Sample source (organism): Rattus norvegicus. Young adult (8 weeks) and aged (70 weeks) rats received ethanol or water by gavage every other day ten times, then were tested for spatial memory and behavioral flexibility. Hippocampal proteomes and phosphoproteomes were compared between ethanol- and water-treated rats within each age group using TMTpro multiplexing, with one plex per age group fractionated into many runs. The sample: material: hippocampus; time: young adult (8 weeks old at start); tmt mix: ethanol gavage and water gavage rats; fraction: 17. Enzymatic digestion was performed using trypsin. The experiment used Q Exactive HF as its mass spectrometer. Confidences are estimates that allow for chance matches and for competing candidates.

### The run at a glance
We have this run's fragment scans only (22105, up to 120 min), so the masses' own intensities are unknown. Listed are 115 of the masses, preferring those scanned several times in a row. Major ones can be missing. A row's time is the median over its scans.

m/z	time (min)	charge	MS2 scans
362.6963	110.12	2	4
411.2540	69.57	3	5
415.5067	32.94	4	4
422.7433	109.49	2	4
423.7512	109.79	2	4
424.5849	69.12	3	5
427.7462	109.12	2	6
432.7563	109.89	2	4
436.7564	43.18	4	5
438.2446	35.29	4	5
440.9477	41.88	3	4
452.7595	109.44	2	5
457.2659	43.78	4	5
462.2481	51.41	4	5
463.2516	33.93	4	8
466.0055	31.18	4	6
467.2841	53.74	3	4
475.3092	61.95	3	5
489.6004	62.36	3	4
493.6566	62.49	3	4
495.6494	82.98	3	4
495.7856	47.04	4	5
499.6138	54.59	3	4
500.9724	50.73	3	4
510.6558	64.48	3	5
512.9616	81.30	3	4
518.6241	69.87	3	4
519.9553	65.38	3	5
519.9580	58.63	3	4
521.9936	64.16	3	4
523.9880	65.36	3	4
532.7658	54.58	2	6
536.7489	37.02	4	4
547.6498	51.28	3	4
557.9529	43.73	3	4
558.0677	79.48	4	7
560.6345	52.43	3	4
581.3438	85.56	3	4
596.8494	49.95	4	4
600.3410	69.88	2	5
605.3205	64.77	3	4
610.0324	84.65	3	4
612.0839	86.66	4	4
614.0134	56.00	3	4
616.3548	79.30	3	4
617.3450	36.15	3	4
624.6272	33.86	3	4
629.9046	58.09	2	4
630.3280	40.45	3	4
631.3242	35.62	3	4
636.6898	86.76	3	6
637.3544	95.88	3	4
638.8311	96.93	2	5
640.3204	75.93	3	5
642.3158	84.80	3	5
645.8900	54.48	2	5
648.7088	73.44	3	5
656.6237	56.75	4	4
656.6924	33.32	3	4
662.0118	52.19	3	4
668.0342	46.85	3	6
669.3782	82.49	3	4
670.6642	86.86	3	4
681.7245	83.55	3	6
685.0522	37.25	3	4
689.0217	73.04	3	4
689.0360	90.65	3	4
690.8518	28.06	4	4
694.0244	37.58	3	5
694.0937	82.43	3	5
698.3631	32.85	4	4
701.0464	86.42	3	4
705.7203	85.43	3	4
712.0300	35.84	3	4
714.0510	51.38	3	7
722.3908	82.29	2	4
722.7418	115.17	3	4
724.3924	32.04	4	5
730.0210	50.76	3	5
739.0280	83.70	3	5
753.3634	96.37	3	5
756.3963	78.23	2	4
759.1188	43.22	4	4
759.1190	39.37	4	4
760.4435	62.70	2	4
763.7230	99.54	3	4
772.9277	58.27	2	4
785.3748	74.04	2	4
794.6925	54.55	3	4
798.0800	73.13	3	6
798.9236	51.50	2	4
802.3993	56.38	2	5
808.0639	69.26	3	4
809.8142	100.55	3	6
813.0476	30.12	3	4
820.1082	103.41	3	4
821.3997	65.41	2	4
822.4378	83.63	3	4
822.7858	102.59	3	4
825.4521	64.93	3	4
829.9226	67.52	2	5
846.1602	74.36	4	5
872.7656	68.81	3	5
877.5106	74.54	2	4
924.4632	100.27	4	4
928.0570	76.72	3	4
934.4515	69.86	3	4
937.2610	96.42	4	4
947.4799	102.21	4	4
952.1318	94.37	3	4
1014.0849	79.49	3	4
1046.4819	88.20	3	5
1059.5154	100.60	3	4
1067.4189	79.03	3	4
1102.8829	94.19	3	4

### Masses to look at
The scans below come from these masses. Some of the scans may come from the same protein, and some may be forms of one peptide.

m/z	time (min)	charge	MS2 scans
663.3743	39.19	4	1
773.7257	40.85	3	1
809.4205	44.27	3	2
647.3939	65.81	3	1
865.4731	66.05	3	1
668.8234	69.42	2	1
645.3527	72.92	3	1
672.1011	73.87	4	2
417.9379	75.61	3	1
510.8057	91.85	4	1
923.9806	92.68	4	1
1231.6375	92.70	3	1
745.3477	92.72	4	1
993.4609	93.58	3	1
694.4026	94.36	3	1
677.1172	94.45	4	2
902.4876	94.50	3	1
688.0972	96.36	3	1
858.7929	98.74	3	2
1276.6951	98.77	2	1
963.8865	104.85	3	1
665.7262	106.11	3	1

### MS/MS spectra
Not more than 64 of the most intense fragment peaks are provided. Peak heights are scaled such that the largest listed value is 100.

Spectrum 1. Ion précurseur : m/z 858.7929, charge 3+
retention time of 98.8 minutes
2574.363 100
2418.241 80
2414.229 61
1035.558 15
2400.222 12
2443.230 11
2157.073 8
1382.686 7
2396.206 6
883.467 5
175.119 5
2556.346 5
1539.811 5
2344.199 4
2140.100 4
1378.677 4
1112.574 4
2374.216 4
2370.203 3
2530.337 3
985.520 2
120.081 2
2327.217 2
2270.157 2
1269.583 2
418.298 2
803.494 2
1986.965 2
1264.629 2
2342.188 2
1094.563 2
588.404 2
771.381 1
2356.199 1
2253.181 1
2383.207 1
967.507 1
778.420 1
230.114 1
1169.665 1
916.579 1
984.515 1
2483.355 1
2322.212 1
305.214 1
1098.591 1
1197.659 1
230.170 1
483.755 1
Peak annotations: no assignments
Matches: no confident match

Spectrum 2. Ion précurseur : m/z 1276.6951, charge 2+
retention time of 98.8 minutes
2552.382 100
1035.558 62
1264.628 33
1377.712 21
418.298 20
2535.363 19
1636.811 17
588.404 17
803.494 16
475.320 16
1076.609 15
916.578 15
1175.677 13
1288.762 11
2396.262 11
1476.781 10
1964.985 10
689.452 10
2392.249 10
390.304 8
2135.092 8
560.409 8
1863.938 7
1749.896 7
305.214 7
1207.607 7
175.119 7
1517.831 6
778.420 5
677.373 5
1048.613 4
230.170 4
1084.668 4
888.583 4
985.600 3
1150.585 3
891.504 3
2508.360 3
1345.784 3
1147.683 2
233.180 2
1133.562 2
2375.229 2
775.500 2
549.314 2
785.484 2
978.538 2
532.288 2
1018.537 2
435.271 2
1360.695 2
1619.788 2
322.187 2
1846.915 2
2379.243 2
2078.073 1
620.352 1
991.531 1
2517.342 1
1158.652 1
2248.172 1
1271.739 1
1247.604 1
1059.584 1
Peak annotations: 175.12 y1; 322.19 y2; 435.27 y3; 549.31 y4; 620.35 y5; 677.37 y6; 778.42 y7; 891.50 y8; 978.54 y9; 1035.56 y10; 1150.59 y11; 1207.61 y12; 1264.63 y13; 1377.71 y14; 1476.78 y15; 1636.81 y16; 1749.90 y17; 1863.94 y18; 1964.99 y19; 2078.07 y20; 2135.09 y21; 418.30 b1; 475.32 b2; 588.40 b3; 689.45 b4; 803.49 b5; 916.58 b6; 1076.61 b7; 1175.68 b8; 1288.76 b9; 1345.78 b10; 1517.83 b12; 532.29 y4-NH3; 1018.54 y10-NH3; 1133.56 y11-NH3; 1247.60 y13-NH3; 1360.70 y14-NH3; 1619.79 y16-NH3; 1846.92 y18-NH3; 785.48 b5-H2O; 1059.58 b7-NH3; 1158.65 b8-NH3; 1271.74 b9-NH3; 390.30 a1; 560.41 a3; 775.50 a5; 888.58 a6; 1048.61 a7; 1147.68 a8; 2552.38 p; 305.21 whole tag
Matches:
  [+304.2071]-LGITNLC[+57.0215]VIGGDGSLTGANLFR (99%)
Protein: ATP-dependent 6-phosphofructokinase, platelet type (Pfkp, P47860)

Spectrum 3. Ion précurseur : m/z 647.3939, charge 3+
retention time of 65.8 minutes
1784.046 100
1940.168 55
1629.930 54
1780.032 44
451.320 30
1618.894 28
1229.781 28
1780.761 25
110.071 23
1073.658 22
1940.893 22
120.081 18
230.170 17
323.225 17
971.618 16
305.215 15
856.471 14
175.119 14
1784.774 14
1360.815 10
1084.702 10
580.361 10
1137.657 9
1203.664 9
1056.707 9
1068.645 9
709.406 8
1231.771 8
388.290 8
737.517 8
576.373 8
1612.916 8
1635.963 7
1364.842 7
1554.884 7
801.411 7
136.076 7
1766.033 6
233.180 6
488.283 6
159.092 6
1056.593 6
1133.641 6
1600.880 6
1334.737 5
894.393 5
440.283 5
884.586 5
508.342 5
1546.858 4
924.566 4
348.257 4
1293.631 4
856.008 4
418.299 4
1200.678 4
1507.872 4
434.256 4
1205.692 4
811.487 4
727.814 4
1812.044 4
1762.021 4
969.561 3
Peak annotations: 451.32 y1; 580.36 y2; 709.41 y3; 856.47 y4; 969.56 y5; 1056.59 y6; 1203.66 y7; 737.52 b1; 884.59 b2; 971.62 b3; 1084.70 b4; 1231.77 b5; 1360.82 b6; 1056.71 a4; 1940.17 p; 120.08 imm(F); 305.22 whole tag
Matches:
  [+304.2071]-K[+304.2071]FSIFEEK[+304.2071] (99%)
Protein: RWD domain-containing protein (Rwdd2b, A0ABK0M525)

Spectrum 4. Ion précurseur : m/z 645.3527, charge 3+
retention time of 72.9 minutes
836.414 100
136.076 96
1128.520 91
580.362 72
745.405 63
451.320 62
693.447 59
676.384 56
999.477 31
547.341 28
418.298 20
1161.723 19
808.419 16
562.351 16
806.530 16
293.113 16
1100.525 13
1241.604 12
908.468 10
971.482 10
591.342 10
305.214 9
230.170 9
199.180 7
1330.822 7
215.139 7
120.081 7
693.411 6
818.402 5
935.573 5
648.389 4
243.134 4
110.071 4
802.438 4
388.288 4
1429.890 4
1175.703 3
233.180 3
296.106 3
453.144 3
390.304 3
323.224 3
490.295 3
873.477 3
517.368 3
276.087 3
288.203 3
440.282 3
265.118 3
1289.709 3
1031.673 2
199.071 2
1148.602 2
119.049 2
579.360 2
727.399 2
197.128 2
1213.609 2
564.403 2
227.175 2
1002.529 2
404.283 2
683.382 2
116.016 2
Peak annotations: 451.32 y1; 580.36 y2; 693.45 y3; 806.53 y4; 935.57 y5; 418.30 b1; 547.34 b2; 676.38 b3; 836.41 b4; 999.48 b5; 1128.52 b6; 1241.60 b7; 562.35 y2-H2O; 818.40 b4-H2O; 390.30 a1; 648.39 a3; 808.42 a4; 971.48 a5; 1100.53 a6; 1213.61 a7; 199.18 int(II-CO); 215.14 int(EI-CO); 227.18 int(II); 243.13 int(EI); 265.12 int(YE-CO); 293.11 int(YE); 453.14 int(EC[+57.0215]Y); 136.08 imm(Y); 305.21 whole tag
Matches:
  [+304.2071]-LEEC[+57.0215]YEIIEK[+304.2071] (99%)
Protein: Phospholipid-transporting ATPase (Atp8a2, A0A8I5ZQP3)

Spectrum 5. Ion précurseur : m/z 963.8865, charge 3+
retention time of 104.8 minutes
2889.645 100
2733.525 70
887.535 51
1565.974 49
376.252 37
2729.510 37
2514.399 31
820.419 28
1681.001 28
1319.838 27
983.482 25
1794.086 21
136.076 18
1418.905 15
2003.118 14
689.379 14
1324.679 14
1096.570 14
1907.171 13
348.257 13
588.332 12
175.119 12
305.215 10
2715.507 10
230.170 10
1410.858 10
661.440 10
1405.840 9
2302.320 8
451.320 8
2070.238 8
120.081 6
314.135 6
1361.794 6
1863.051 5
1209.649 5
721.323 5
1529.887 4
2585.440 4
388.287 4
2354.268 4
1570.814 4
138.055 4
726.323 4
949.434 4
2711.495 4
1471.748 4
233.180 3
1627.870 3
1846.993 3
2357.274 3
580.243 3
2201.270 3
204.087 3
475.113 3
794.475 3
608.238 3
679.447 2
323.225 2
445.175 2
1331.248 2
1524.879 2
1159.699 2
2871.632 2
Peak annotations: 175.12 y1; 661.44 y5; 887.54 y7; 1319.84 y8; 1418.91 y9; 1565.97 y10; 1681.00 y11; 1794.09 y12; 1907.17 y13; 2070.24 y14; 2201.27 y15; 2302.32 y16; 2514.40 y18; 376.25 b1; 588.33 b3; 689.38 b4; 820.42 b5; 983.48 b6; 1096.57 b7; 1209.65 b8; 1324.68 b9; 1471.75 b10; 1570.81 b11; 2003.12 b12; 2585.44 b17-NH3; 348.26 a1; 2889.65 p; 314.14 int(PDT); 445.18 int(PDTM); 608.24 int(PDTMY); 679.45 int(FVK[+304.2071]); 721.32 int(PDTMYL); 794.48 int(DFVK[+304.2071]); 120.08 imm(F); 136.08 imm(Y); 305.22 whole tag
Matches:
  [+304.2071]-APDTMYLLDFVK[+304.2071]PEFLLLR (99%)
Protein: Anaphase-promoting complex subunit 1 (Anapc1, A6HQ36)

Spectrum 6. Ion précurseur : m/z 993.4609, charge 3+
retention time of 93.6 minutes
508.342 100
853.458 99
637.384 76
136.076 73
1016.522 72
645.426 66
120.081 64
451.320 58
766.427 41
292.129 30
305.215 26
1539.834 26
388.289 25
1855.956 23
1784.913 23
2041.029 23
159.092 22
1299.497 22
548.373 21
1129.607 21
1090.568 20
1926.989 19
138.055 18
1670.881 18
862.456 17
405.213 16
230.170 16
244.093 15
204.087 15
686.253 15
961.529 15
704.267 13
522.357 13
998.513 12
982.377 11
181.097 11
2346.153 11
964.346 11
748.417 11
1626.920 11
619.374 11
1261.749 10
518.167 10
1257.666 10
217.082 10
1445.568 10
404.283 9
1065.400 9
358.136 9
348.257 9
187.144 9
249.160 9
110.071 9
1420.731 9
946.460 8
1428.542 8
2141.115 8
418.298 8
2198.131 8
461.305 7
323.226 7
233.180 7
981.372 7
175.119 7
Peak annotations: 451.32 y1; 508.34 y2; 637.38 y3; 766.43 y4; 853.46 y5; 1016.52 y6; 1129.61 y7; 1257.67 y8; 1420.73 y9; 244.09 b2; 358.14 b3; 518.17 b4; 704.27 b6; 981.37 b8; 1445.57 b12; 619.37 y3-H2O; 748.42 y4-H2O; 998.51 y6-H2O; 686.25 b6-H2O; 964.35 b8-NH3; 1065.40 b9-NH3; 1428.54 b12-NH3; 217.08 int(TD); 292.13 int(YQ); 405.21 int(IYQ); 120.08 imm(F); 136.08 imm(Y); 305.22 whole tag
Matches:
  NENC[+57.0215]SVNYTTDFIYQLYSEEGK[+304.2071] (99%)
Protein: ATP-dependent 6-phosphofructokinase, platelet type (Pfkp, P47860)

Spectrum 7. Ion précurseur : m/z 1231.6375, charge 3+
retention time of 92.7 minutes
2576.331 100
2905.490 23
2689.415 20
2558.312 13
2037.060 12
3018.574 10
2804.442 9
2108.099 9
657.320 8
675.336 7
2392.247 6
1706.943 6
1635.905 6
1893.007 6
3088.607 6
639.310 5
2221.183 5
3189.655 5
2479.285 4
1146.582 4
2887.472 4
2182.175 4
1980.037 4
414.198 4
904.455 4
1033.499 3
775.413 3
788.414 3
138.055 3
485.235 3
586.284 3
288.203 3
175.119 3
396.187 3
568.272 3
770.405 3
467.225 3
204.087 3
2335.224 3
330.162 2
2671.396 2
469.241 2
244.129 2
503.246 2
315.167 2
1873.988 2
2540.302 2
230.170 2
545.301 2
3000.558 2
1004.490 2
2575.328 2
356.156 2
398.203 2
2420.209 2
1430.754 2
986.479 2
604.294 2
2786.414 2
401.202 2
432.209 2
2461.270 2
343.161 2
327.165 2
Peak annotations: 175.12 y1; 288.20 y2; 545.30 y4; 775.41 y6; 904.46 y7; 1033.50 y8; 1146.58 y9; 1635.91 y11; 1706.94 y12; 1893.01 y14; 1980.04 y15; 2037.06 y16; 2108.10 y17; 2221.18 y18; 2335.22 y19; 2392.25 y20; 2479.29 y21; 2576.33 y22; 2689.42 y23; 2804.44 y24; 2905.49 y25; 3018.57 y26; 244.13 b3; 432.21 b5; 503.25 b6; 604.29 b7; 675.34 b8; 788.41 b9; 1004.49 b11; 330.16 y5-NH3++; 2461.27 y21-H2O; 2558.31 y22-H2O; 2671.40 y23-H2O; 2786.41 y24-H2O; 2887.47 y25-H2O; 414.20 b5-H2O; 485.24 b6-H2O; 586.28 b7-H2O; 657.32 b8-H2O; 770.41 b9-H2O; 986.48 b11-H2O; 3000.56 b29-NH3; 356.16 int(PSGN); 401.20 int(AITD); 469.24 int(PSGNL)
Matches:
  SGVSTATAITDIPSGNLAGSGEAGK[+304.2071]LEEVMQELR (99%)
Protein: Coronin (Coro1b, G3V940)

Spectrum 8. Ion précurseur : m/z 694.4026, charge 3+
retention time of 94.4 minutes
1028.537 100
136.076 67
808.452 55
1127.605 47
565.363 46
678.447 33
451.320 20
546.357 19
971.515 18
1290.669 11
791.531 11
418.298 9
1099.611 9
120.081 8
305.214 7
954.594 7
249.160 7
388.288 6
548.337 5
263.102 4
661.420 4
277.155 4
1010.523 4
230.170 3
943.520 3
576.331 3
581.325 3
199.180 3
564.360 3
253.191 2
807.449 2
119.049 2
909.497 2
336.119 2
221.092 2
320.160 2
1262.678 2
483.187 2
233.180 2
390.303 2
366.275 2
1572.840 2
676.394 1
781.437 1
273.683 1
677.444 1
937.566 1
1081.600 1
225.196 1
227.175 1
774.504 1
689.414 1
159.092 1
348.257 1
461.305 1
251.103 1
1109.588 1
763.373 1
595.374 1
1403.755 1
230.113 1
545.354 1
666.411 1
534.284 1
Peak annotations: 451.32 y1; 565.36 y2; 678.45 y3; 791.53 y4; 954.59 y5; 418.30 b1; 546.36 b2; 808.45 b4; 971.52 b5; 1028.54 b6; 1127.61 b7; 1290.67 b8; 1403.76 b9; 548.34 y2-NH3; 661.42 y3-NH3; 774.50 y4-NH3; 937.57 y5-NH3; 676.39 b3-NH3; 1010.52 b6-H2O; 1109.59 b7-H2O; 390.30 a1; 943.52 a5; 1099.61 a7; 1262.68 a8; 199.18 int(LL-CO); 221.09 int(YG); 227.18 int(LL); 249.16 int(YL-CO); 263.10 int(FD); 277.16 int(YL); 320.16 int(YGV); 336.12 int(DYG); 483.19 int(FDYG); 120.08 imm(F); 136.08 imm(Y); 305.21 whole tag
Matches:
  [+304.2071]-LQFDYGVYLLNK[+304.2071] (99%)
Protein: Similar to UV radiation resistance associated, isoform CRA_d (Uvrag, A6I6F4)

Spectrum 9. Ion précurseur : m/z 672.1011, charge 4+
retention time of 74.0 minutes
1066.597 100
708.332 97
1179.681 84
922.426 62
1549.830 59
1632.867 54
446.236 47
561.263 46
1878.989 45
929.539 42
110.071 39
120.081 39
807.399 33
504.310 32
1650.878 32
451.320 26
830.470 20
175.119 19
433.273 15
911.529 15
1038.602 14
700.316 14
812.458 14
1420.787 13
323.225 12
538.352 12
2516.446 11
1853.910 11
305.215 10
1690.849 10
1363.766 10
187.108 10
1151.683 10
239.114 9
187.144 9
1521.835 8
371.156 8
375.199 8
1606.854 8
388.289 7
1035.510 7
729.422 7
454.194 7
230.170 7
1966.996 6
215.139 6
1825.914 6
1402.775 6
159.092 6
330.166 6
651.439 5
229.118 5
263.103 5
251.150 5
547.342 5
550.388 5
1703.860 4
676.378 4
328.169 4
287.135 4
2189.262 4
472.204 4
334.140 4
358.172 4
Peak annotations: 175.12 y1; 375.20 y3; 446.24 y4; 561.26 y5; 708.33 y6; 807.40 y7; 922.43 y8; 1035.51 y9; 433.27 b1; 504.31 b2; 729.42 b4; 830.47 b5; 929.54 b6; 1066.60 b7; 1179.68 b8; 1363.77 b10; 1420.79 b11; 1549.83 b12; 1650.88 b13; 1878.99 b15; 287.14 y2-NH3; 358.17 y3-NH3; 812.46 b5-H2O; 911.53 b6-H2O; 1402.78 b11-H2O; 1632.87 b13-H2O; 1038.60 a7; 1151.68 a8; 1521.84 a12; 187.14 int(TL-CO); 215.14 int(TL); 229.12 int(LD); 251.15 int(HL); 263.10 int(FD); 330.17 int(TLD); 334.14 int(FDA); 371.16 int(PSGE); 472.20 int(PSGET); 676.38 int(PQTVHL); 110.07 imm(H); 120.08 imm(F); 305.22 whole tag
Matches:
  [+304.2071]-QAPQTVHLPSGETLDVFDAAER (99%)
Protein: Cytoplasmic aconitate hydratase (Aco1, Q63270)

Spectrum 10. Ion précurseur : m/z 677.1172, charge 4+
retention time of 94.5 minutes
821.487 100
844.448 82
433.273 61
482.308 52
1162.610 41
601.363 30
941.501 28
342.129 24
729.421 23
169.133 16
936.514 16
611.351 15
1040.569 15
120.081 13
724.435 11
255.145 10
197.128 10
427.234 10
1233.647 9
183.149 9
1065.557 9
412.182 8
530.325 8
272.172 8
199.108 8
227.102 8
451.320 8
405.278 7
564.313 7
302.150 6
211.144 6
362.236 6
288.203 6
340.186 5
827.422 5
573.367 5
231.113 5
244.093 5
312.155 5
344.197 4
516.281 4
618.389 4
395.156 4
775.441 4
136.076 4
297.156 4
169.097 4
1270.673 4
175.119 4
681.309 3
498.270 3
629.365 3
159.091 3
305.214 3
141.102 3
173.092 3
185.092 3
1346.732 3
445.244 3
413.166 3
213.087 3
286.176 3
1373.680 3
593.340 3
Peak annotations: 175.12 y1; 272.17 y2; 482.31 y4; 611.35 y5; 724.44 y6; 821.49 y7; 936.51 y8; 1065.56 y9; 1162.61 y10; 1233.65 y11; 1346.73 y12; 362.24 b1; 433.27 b2; 530.33 b3; 601.36 b4; 729.42 b5; 844.45 b6; 941.50 b7; 1040.57 b8; 255.15 y2-NH3; 593.34 y5-H2O; 827.42 b6-NH3; 1270.67 b10-H2O; 405.28 a2; 573.37 a4; 141.10 int(AP-CO); 169.10 int(AP); 169.13 int(PV-CO); 173.09 int(TA); 183.15 int(PL-CO); 185.09 int(DP-CO); 197.13 int(PV); 199.11 int(PE-CO); 211.14 int(PL); 213.09 int(DP); 227.10 int(PE); 244.09 int(QD); 286.18 int(TAL); 297.16 int(PAQ); 312.16 int(DPV); 340.19 int(PLE); 342.13 int(PED); 344.20 int(PVF); 412.18 int(PAQD); 413.17 int(APED); 445.24 int(PVFT); 516.28 int(PVFTA); 629.37 int(PVFTAL); 681.31 int(PEDPLE); 120.08 imm(F); 305.21 whole tag
Matches:
  [+304.2071]-GAPAQDPVFTALAPEDPLEPLPR (99%)
Protein: UPF0449 protein C19orf25 homolog (Q6AY72)

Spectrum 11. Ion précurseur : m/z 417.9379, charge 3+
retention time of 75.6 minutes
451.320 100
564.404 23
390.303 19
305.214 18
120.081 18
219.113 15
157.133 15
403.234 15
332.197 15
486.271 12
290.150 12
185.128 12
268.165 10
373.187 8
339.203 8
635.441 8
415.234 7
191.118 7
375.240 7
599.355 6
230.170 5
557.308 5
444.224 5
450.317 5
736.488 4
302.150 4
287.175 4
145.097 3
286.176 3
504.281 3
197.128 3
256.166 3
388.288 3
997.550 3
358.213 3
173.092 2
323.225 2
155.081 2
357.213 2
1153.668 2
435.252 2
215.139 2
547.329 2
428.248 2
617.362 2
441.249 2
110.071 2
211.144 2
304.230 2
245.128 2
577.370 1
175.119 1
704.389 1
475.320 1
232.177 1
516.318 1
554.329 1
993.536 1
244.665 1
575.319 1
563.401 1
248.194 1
Peak annotations: 451.32 y1; 564.40 y2; 635.44 y3; 736.49 y4; 185.13 b2; 332.20 b3; 403.23 b4; 516.32 b5; 617.36 b6; 599.36 b6-H2O; 157.13 a2; 375.24 a4; 145.10 int(TA-CO); 155.08 int(TA-H2O); 173.09 int(TA); 191.12 int(AF-CO); 197.13 int(IT-H2O); 215.14 int(IT); 219.11 int(AF); 268.17 int(AIT-H2O); 286.18 int(AIT); 290.15 int(AFA); 357.21 int(AITA); 120.08 imm(F); 305.21 whole tag
Matches:
  IAFAITAIK[+304.2071] (99%)
Protein: Small ribosomal subunit protein uS13 (Rps18, P62271)

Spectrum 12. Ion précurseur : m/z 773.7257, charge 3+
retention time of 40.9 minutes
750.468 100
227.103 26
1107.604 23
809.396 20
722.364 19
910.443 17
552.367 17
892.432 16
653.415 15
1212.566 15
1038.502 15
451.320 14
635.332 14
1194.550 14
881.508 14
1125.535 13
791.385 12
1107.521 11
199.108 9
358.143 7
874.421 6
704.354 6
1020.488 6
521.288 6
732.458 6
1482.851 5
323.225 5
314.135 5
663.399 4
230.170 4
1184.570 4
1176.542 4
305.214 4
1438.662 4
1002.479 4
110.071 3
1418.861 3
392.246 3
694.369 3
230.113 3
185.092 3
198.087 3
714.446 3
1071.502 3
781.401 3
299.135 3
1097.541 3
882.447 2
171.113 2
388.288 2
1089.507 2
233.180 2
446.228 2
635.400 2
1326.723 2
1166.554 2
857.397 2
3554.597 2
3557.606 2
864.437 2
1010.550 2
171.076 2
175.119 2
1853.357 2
Peak annotations: 451.32 y1; 552.37 y2; 653.42 y3; 750.47 y4; 881.51 y5; 1010.55 y6; 1107.60 y7; 392.25 b1; 521.29 b2; 635.33 b3; 722.36 b4; 809.40 b5; 910.44 b6; 1038.50 b7; 1125.54 b8; 1212.57 b9; 1438.66 b11; 635.40 y3-H2O; 732.46 y4-H2O; 704.35 b4-H2O; 791.39 b5-H2O; 892.43 b6-H2O; 1020.49 b7-H2O; 1107.52 b8-H2O; 1194.55 b9-H2O; 694.37 a4; 781.40 a5; 882.45 a6; 1097.54 a8; 1184.57 a9; 171.11 int(PT-CO); 185.09 int(SP); 199.11 int(PT); 227.10 int(PE); 230.11 int(TQ); 314.14 int(SPE); 358.14 int(PEM); 305.21 whole tag
Matches:
  [+304.2071]-SENSSTQSSPEMPTTK[+304.2071] (99%)
Protein: Rap1 GTPase-activating protein (Rap1gap, A0A8I5ZN32)

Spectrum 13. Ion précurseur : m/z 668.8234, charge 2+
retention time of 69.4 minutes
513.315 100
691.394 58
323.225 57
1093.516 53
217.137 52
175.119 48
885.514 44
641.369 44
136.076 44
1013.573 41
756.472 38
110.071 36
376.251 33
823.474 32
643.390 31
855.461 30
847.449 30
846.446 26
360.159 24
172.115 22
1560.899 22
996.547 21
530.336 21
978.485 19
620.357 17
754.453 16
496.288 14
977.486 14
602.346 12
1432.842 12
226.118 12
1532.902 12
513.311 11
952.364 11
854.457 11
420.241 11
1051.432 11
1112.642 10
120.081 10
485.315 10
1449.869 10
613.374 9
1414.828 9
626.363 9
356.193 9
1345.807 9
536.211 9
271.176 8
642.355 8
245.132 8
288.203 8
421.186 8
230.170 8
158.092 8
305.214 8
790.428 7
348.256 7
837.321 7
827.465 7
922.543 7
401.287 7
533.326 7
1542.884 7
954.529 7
Peak annotations: no assignments
Matches: no peptide assigned
Some peaks fit a peptide that may have been co-isolated: [+304.2071]-DLSAYVVNNADDMDR [z=3] - 175.12 y1; 421.19 y3; 533.33 b2; 536.21 y4; 620.36 b3; 691.39 b4; 854.46 b5

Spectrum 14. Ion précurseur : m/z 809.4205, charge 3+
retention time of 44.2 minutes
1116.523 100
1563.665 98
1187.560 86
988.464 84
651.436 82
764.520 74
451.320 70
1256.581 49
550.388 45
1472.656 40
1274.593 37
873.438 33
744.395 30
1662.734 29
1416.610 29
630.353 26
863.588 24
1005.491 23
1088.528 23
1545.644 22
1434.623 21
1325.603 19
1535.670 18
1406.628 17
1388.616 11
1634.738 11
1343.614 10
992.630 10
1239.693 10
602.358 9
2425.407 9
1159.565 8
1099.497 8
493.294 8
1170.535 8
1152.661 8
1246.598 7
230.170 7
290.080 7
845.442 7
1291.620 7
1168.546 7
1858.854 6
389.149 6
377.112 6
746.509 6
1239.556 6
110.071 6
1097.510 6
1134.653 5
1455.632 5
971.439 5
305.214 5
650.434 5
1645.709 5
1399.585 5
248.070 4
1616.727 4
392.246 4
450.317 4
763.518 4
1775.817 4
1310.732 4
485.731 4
Peak annotations: 451.32 y1; 550.39 y2; 651.44 y3; 764.52 y4; 863.59 y5; 992.63 y6; 1152.66 y7; 1239.69 y8; 1310.73 y9; 392.25 b1; 493.29 b2; 630.35 b3; 744.40 b4; 873.44 b5; 988.46 b6; 1116.52 b7; 1187.56 b8; 1274.59 b9; 1434.62 b10; 1563.67 b11; 1662.73 b12; 1775.82 b13; 746.51 y4-H2O; 1134.65 y7-H2O; 971.44 b6-NH3; 485.73 b6-H2O++; 1099.50 b7-NH3; 1170.54 b8-NH3; 1256.58 b9-H2O; 1416.61 b10-H2O; 1545.64 b11-H2O; 1645.71 b12-NH3; 1858.85 b14-H2O; 602.36 a3; 845.44 a5; 1088.53 a7; 1159.57 a8; 1246.60 a9; 1406.63 a10; 1535.67 a11; 1634.74 a12; 248.07 int(SC[+57.0215]); 290.08 int(C[+57.0215]E); 377.11 int(SC[+57.0215]E); 389.15 int(C[+57.0215]EV); 110.07 imm(H); 305.21 whole tag
Matches:
  [+304.2071]-STHNEDQASC[+57.0215]EVLTVK[+304.2071] (99%)
Protein: Protein phosphatase 1H (Ppm1h, Q5M821)

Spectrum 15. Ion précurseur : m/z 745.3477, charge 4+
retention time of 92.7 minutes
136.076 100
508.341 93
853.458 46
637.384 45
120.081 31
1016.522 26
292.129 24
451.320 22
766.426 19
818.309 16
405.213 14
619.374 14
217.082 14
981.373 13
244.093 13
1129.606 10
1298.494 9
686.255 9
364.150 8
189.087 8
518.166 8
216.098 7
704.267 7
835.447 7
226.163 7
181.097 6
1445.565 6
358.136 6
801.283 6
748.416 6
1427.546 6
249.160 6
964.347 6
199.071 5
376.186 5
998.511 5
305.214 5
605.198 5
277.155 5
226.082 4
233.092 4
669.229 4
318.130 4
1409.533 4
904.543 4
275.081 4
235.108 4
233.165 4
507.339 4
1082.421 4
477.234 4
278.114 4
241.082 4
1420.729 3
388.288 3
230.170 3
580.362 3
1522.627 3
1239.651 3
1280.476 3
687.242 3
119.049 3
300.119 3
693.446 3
Same neutral mass as scan 6, in a different charge state. The peaks in common include that scan's y1, y2, y3, y4, y5, y6, y7 and y9.
Peak annotations: 451.32 y1; 226.16 y1++; 508.34 y2; 637.38 y3; 766.43 y4; 853.46 y5; 1016.52 y6; 1129.61 y7; 1420.73 y9; 244.09 b2; 358.14 b3; 518.17 b4; 605.20 b5; 704.27 b6; 818.31 b7; 981.37 b8; 1082.42 b9; 1298.49 b11; 1445.57 b12; 619.37 y3-H2O; 748.42 y4-H2O; 835.45 y5-H2O; 998.51 y6-H2O; 1239.65 y8-H2O; 226.08 b2-H2O; 686.26 b6-H2O; 687.24 b6-NH3; 801.28 b7-NH3; 964.35 b8-NH3; 1280.48 b11-H2O; 1427.55 b12-H2O; 216.10 a2; 189.09 int(TD-CO); 199.07 int(TD-H2O); 217.08 int(TD); 249.16 int(IY-CO); 275.08 int(NC[+57.0215]); 277.16 int(IY); 278.11 int(NY); 292.13 int(YQ); 300.12 int(TTD-H2O); 318.13 int(TTD); 364.15 int(TDF); 376.19 int(DFI); 405.21 int(IYQ); 477.23 int(TDFI); 120.08 imm(F); 136.08 imm(Y); 305.21 whole tag
Matches:
  NENC[+57.0215]SVNYTTDFIYQLYSEEGK[+304.2071] (99%)
Protein: ATP-dependent 6-phosphofructokinase, platelet type (Pfkp, P47860)

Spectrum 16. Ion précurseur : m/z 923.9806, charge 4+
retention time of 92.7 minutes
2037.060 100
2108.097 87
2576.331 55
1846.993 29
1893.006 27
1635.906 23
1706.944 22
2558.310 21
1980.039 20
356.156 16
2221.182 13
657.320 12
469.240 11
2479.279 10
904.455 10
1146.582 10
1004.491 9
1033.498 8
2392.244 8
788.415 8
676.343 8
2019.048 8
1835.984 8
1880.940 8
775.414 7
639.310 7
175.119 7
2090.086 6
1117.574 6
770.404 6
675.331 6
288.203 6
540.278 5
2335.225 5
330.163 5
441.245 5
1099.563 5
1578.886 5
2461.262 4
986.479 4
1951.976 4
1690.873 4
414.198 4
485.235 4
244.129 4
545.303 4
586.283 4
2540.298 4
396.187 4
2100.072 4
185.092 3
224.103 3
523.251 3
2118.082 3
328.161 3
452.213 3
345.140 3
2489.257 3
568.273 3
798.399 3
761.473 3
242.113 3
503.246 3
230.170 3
Same neutral mass as scan 7, at another charge and at about the same time. Recurring here: that scan's y15, y16, y17, y18, y19, y20, y21 and y22.
Peak annotations: 175.12 y1; 288.20 y2; 545.30 y4; 676.34 y5; 775.41 y6; 904.46 y7; 1033.50 y8; 1146.58 y9; 1578.89 y10; 1635.91 y11; 1706.94 y12; 1835.98 y13; 1893.01 y14; 1980.04 y15; 2037.06 y16; 2108.10 y17; 2221.18 y18; 2335.23 y19; 2392.24 y20; 2479.28 y21; 2576.33 y22; 244.13 b3; 503.25 b6; 675.33 b8; 788.42 b9; 1004.49 b11; 1117.57 b12; 330.16 y5-NH3++; 2019.05 y16-H2O; 2090.09 y17-H2O; 2461.26 y21-H2O; 2558.31 y22-H2O; 414.20 b5-H2O; 485.24 b6-H2O; 586.28 b7-H2O; 657.32 b8-H2O; 770.40 b9-H2O; 986.48 b11-H2O; 1099.56 b12-H2O; 185.09 int(PS); 224.10 int(PSG-H2O); 242.11 int(PSG); 345.14 int(SGEA); 356.16 int(PSGN); 469.24 int(PSGNL); 540.28 int(PSGNLA)
Matches:
  SGVSTATAITDIPSGNLAGSGEAGK[+304.2071]LEEVMQELR (99%)
Protein: Coronin (Coro1b, G3V940)

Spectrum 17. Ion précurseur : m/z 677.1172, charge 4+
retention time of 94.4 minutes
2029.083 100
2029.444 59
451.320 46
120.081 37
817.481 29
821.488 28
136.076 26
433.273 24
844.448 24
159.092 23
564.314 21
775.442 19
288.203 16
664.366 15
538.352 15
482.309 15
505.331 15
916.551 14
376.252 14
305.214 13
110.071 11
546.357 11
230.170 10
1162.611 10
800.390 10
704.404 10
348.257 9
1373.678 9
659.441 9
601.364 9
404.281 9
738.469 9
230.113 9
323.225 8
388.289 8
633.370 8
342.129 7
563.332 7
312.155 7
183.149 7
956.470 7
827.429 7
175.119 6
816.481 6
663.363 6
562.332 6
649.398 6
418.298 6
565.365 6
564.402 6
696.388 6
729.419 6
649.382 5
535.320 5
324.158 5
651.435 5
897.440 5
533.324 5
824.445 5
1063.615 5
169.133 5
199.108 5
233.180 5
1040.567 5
Same precursor as scan 10 and at about the same time. The peaks in common include scan 10's b4, b5, b6, b8, y1, y4, y7 and y10.
Peak annotations: 175.12 y1; 482.31 y4; 821.49 y7; 1162.61 y10; 433.27 b2; 601.36 b4; 729.42 b5; 844.45 b6; 1040.57 b8; 824.45 y15-H2O++; 827.43 b6-NH3; 312.16 int(DPV); 342.13 int(PED); 120.08 imm(F); 305.21 whole tag
Matches:
  [+304.2071]-GAPAQDPVFTALAPEDPLEPLPR (90%)
Protein: UPF0449 protein C19orf25 homolog (Q6AY72)

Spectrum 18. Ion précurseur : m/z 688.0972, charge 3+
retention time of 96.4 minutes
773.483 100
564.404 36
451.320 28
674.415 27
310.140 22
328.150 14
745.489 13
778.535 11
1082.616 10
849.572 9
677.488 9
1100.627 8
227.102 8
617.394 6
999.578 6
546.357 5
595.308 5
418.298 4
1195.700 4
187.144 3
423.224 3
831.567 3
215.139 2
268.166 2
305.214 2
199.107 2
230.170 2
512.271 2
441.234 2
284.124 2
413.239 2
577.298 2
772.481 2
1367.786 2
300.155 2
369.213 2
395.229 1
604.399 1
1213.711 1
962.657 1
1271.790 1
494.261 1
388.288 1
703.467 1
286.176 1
Peak annotations: 451.32 y1; 564.40 y2; 677.49 y3; 778.54 y4; 849.57 y5; 962.66 y6; 418.30 b1; 546.36 b2; 617.39 b3; 674.42 b4; 773.48 b5; 999.58 b7; 1100.63 b8; 1213.71 b9; 831.57 y5-H2O; 1271.79 y9-H2O; 1082.62 b8-H2O; 1195.70 b9-H2O; 1367.79 b11-H2O; 745.49 a5; 187.14 int(TI-CO); 199.11 int(PE-CO); 215.14 int(TI); 227.10 int(PE); 268.17 int(TIA-H2O); 286.18 int(TIA); 310.14 int(PET-H2O); 328.15 int(PET); 441.23 int(PETI); 512.27 int(PETIA); 305.21 whole tag
Matches:
  [+304.2071]-LQAGVPETIATLLK[+304.2071] (99%)
Protein: Phospholipid-transporting ATPase (Atp8a2, A0A8I5ZQP3)

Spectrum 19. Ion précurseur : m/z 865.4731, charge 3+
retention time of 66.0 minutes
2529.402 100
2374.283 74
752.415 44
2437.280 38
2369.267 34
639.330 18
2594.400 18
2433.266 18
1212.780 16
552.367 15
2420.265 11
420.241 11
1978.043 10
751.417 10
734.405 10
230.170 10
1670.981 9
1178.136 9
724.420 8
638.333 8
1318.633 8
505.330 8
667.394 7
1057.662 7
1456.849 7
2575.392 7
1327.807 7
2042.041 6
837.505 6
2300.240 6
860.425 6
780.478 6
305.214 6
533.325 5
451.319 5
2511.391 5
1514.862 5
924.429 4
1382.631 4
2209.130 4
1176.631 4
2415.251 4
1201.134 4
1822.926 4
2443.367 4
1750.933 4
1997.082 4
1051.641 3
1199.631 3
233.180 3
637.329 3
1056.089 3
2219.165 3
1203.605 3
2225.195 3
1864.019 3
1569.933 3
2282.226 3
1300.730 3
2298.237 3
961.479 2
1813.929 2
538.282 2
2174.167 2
Peak annotations: 451.32 y1; 552.37 y2; 667.39 y3; 780.48 y4; 1212.78 y5; 1327.81 y6; 1456.85 y7; 1569.93 y8; 1670.98 y9; 420.24 b1; 533.33 b2; 924.43 b5; 1382.63 b9; 860.43 b5-CH4SO; 961.48 b6-CH4SO; 1203.61 b8-CH4SO; 1318.63 b9-CH4SO; 1750.93 b10-CH4SO; 1864.02 b11-CH4SO; 505.33 a2; 2594.40 p; 305.21 whole tag
Matches:
  [+304.2071]-DIM[+15.9949]EDTIEDK[+304.2071]LDTK[+304.2071] (99%)
Protein: Syntaxin-binding protein 1 (Stxbp1, P61765)

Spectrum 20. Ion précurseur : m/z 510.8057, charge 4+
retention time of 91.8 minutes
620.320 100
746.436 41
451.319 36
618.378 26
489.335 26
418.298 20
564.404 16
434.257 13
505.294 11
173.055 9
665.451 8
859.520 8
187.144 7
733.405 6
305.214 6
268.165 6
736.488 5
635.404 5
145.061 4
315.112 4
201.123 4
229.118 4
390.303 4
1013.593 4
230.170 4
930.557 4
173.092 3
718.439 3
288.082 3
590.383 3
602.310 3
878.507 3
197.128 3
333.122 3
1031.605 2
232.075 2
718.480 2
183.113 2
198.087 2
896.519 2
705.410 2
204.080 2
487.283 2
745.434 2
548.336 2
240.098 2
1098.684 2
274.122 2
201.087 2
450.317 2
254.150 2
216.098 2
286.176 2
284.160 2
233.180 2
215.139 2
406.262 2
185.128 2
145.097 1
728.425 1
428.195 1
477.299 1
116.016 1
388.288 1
Peak annotations: 451.32 y1; 564.40 y2; 665.45 y3; 736.49 y4; 896.52 y5; 418.30 b1; 489.34 b2; 618.38 b3; 746.44 b4; 859.52 b5; 930.56 b6; 1031.61 b7; 718.48 y4-H2O; 878.51 y5-H2O; 728.43 b4-H2O; 1013.59 b7-H2O; 390.30 a1; 590.38 a3; 718.44 a4; 145.10 int(AT-CO); 173.09 int(AT); 185.13 int(IA); 187.14 int(TL-CO); 197.13 int(TL-H2O); 201.09 int(AE); 204.08 int(C[+57.0215]A-CO); 215.14 int(TL); 232.08 int(C[+57.0215]A); 268.17 int(IAT-H2O); 274.12 int(LC[+57.0215]); 286.18 int(IAT); 315.11 int(C[+57.0215]AT-H2O); 333.12 int(C[+57.0215]AT); 305.21 whole tag
Matches:
  [+304.2071]-LAEQIATLC[+57.0215]ATLK[+304.2071] (99%)
Protein: Syntaxin-binding protein 1 (Stxbp1, P61765)

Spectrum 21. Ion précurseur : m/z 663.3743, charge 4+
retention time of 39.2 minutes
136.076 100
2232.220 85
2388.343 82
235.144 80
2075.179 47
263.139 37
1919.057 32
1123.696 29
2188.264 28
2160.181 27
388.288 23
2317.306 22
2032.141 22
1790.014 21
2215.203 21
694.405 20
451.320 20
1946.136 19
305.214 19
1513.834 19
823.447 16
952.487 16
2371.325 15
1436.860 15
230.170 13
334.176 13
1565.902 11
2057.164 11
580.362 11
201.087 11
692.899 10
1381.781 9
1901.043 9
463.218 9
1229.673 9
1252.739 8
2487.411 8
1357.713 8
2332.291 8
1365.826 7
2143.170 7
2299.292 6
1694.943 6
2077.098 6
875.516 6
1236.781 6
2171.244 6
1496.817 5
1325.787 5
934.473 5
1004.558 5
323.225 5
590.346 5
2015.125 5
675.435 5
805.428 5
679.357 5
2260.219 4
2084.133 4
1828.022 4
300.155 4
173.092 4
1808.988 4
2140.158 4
Peak annotations: 451.32 y1; 580.36 y2; 694.41 y3; 823.45 y4; 952.49 y5; 692.90 y6++; 1513.83 y7; 1946.14 y8; 2075.18 y9; 2188.26 y10; 2317.31 y11; 2388.34 y12; 2487.41 y13; 263.14 b2; 334.18 b3; 463.22 b4; 1828.02 b10; 934.47 y5-H2O; 1496.82 y7-NH3; 2057.16 y9-H2O; 2171.24 y10-NH3; 2299.29 y11-H2O; 2371.33 y12-NH3; 235.14 a2; 173.09 int(AE-CO); 201.09 int(AE); 300.16 int(VAE); 675.44 int(IEK[+304.2071]); 1123.70 int(EK[+304.2071]EK[+304.2071]); 136.08 imm(Y); 305.21 whole tag
Matches:
  YVAEIEK[+304.2071]EK[+304.2071]EENEK[+304.2071] (99%)
Protein: Proteasome subunit alpha type-7 (Psma7, P48004)

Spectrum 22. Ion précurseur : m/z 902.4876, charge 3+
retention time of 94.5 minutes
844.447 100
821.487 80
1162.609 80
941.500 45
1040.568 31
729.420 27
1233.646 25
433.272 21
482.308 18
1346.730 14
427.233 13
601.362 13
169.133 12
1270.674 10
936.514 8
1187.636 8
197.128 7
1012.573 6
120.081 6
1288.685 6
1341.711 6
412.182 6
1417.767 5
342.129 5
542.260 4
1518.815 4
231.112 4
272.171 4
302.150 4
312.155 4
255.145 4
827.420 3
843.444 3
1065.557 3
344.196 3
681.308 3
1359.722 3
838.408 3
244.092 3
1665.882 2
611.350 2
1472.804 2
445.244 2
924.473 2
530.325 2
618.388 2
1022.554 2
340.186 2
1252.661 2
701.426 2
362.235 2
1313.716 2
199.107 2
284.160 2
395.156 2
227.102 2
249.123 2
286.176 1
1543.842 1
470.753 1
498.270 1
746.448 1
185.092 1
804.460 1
Same neutral mass as scan 10, at another charge and at about the same time. Recurring here: scan 10's y4, y5, y7, y8, y9, y10, y11 and y12.
Peak annotations: 272.17 y2; 482.31 y4; 611.35 y5; 821.49 y7; 936.51 y8; 1065.56 y9; 1162.61 y10; 1233.65 y11; 1346.73 y12; 1417.77 y13; 1518.82 y14; 1665.88 y15; 362.24 b1; 433.27 b2; 530.33 b3; 601.36 b4; 729.42 b5; 844.45 b6; 941.50 b7; 1040.57 b8; 1187.64 b9; 1288.69 b10; 1359.72 b11; 1472.80 b12; 1543.84 b13; 255.15 y2-NH3; 804.46 y7-NH3; 827.42 b6-NH3; 924.47 b7-NH3; 1022.55 b8-H2O; 1270.67 b10-H2O; 1341.71 b11-H2O; 701.43 a5; 1012.57 a8; 169.13 int(PV-CO); 197.13 int(PV); 199.11 int(PE-CO); 227.10 int(PE); 231.11 int(FT-H2O); 244.09 int(QD); 249.12 int(FT); 286.18 int(TAL); 312.16 int(DPV); 340.19 int(PLE); 342.13 int(PED); 344.20 int(PVF); 412.18 int(PAQD); 445.24 int(PVFT); 681.31 int(PEDPLE); 120.08 imm(F)
Matches:
  [+304.2071]-GAPAQDPVFTALAPEDPLEPLPR (99%)
Protein: UPF0449 protein C19orf25 homolog (Q6AY72)

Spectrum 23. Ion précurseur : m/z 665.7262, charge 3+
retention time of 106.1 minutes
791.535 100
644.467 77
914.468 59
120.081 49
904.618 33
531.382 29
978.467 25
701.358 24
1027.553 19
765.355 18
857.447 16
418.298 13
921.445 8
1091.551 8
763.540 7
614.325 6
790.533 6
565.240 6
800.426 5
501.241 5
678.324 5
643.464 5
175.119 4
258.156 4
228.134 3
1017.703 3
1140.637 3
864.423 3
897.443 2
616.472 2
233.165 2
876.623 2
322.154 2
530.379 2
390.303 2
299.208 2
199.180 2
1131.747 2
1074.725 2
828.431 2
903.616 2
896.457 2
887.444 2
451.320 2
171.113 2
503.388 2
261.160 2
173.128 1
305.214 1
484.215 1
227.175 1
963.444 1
Peak annotations: 175.12 y1; 322.15 y2; 565.24 y4; 678.32 y5; 765.36 y6; 864.42 y7; 921.45 y8; 978.47 y9; 1091.55 y10; 418.30 b1; 531.38 b2; 644.47 b3; 791.54 b4; 904.62 b5; 1017.70 b6; 1074.73 b7; 1131.75 b8; 258.16 y2-CH4SO; 501.24 y4-CH4SO; 614.33 y5-CH4SO; 701.36 y6-CH4SO; 800.43 y7-CH4SO; 857.45 y8-CH4SO; 914.47 y9-CH4SO; 1027.55 y10-CH4SO; 1140.64 y11-CH4SO; 390.30 a1; 503.39 a2; 616.47 a3; 763.54 a4; 876.62 a5; 171.11 int(LG); 199.18 int(II-CO); 227.18 int(II); 228.13 int(LN); 233.17 int(IF-CO); 261.16 int(IF); 120.08 imm(F); 305.21 whole tag
Matches:
  [+304.2071]-LIIFILGGVSLNEM[+15.9949]R (99%)
Protein: Syntaxin-binding protein 1 (Stxbp1, P61765)

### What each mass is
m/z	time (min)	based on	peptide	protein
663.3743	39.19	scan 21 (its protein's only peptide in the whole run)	YVAEIEK[+304.2071]EK[+304.2071]EENEK[+304.2071]	Psma7 (rests on one peptide)
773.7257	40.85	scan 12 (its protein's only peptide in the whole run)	[+304.2071]-SENSSTQSSPEMPTTK[+304.2071]	Rap1gap (rests on one peptide)
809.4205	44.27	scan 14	[+304.2071]-STHNEDQASC[+57.0215]EVLTVK[+304.2071]	Ppm1h
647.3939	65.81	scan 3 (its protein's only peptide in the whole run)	[+304.2071]-K[+304.2071]FSIFEEK[+304.2071]	Rwdd2b (rests on one peptide)
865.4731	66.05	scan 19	[+304.2071]-DIM[+15.9949]EDTIEDK[+304.2071]LDTK[+304.2071]	Stxbp1
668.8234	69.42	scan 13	unassigned	-
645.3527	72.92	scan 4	[+304.2071]-LEEC[+57.0215]YEIIEK[+304.2071]	Atp8a2
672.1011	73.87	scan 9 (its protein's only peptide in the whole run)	[+304.2071]-QAPQTVHLPSGETLDVFDAAER	Aco1 (rests on one peptide)
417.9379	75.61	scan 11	IAFAITAIK[+304.2071]	Rps18
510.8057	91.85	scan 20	[+304.2071]-LAEQIATLC[+57.0215]ATLK[+304.2071]	Stxbp1
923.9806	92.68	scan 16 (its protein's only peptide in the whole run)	SGVSTATAITDIPSGNLAGSGEAGK[+304.2071]LEEVMQELR	Coro1b (rests on one peptide)
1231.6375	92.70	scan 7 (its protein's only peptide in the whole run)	SGVSTATAITDIPSGNLAGSGEAGK[+304.2071]LEEVMQELR	Coro1b (rests on one peptide)
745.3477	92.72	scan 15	NENC[+57.0215]SVNYTTDFIYQLYSEEGK[+304.2071]	Pfkp
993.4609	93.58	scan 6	NENC[+57.0215]SVNYTTDFIYQLYSEEGK[+304.2071]	Pfkp
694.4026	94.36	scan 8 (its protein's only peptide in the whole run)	[+304.2071]-LQFDYGVYLLNK[+304.2071]	Uvrag (rests on one peptide)
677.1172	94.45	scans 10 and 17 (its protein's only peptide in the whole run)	[+304.2071]-GAPAQDPVFTALAPEDPLEPLPR	UPF0449 protein C19orf25 homolog (Q6AY72) (rests on one peptide)
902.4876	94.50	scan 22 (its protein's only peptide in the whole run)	[+304.2071]-GAPAQDPVFTALAPEDPLEPLPR	UPF0449 protein C19orf25 homolog (Q6AY72) (rests on one peptide)
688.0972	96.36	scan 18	[+304.2071]-LQAGVPETIATLLK[+304.2071]	Atp8a2
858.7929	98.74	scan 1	unassigned	-
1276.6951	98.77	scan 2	[+304.2071]-LGITNLC[+57.0215]VIGGDGSLTGANLFR	Pfkp
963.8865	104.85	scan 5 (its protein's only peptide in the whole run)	[+304.2071]-APDTMYLLDFVK[+304.2071]PEFLLLR	Anapc1 (rests on one peptide)
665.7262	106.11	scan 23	[+304.2071]-LIIFILGGVSLNEM[+15.9949]R	Stxbp1

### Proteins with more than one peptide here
- Scans 2, 6 and 15: 2 peptides of ATP-dependent 6-phosphofructokinase, platelet type (Pfkp, P47860). These scans cover residues 117-138 and 638-659 of its 788 residues.
- Scans 4 and 18: 2 peptides of Phospholipid-transporting ATPase (Atp8a2, A0A8I5ZQP3). These scans cover residues 660-669 and 683-696 of its 1188 residues.
- Scans 19, 20 and 23: 3 peptides of Syntaxin-binding protein 1 (Stxbp1, P61765). These scans cover residues 172-184, 484-497 and 537-551 of its 594 residues.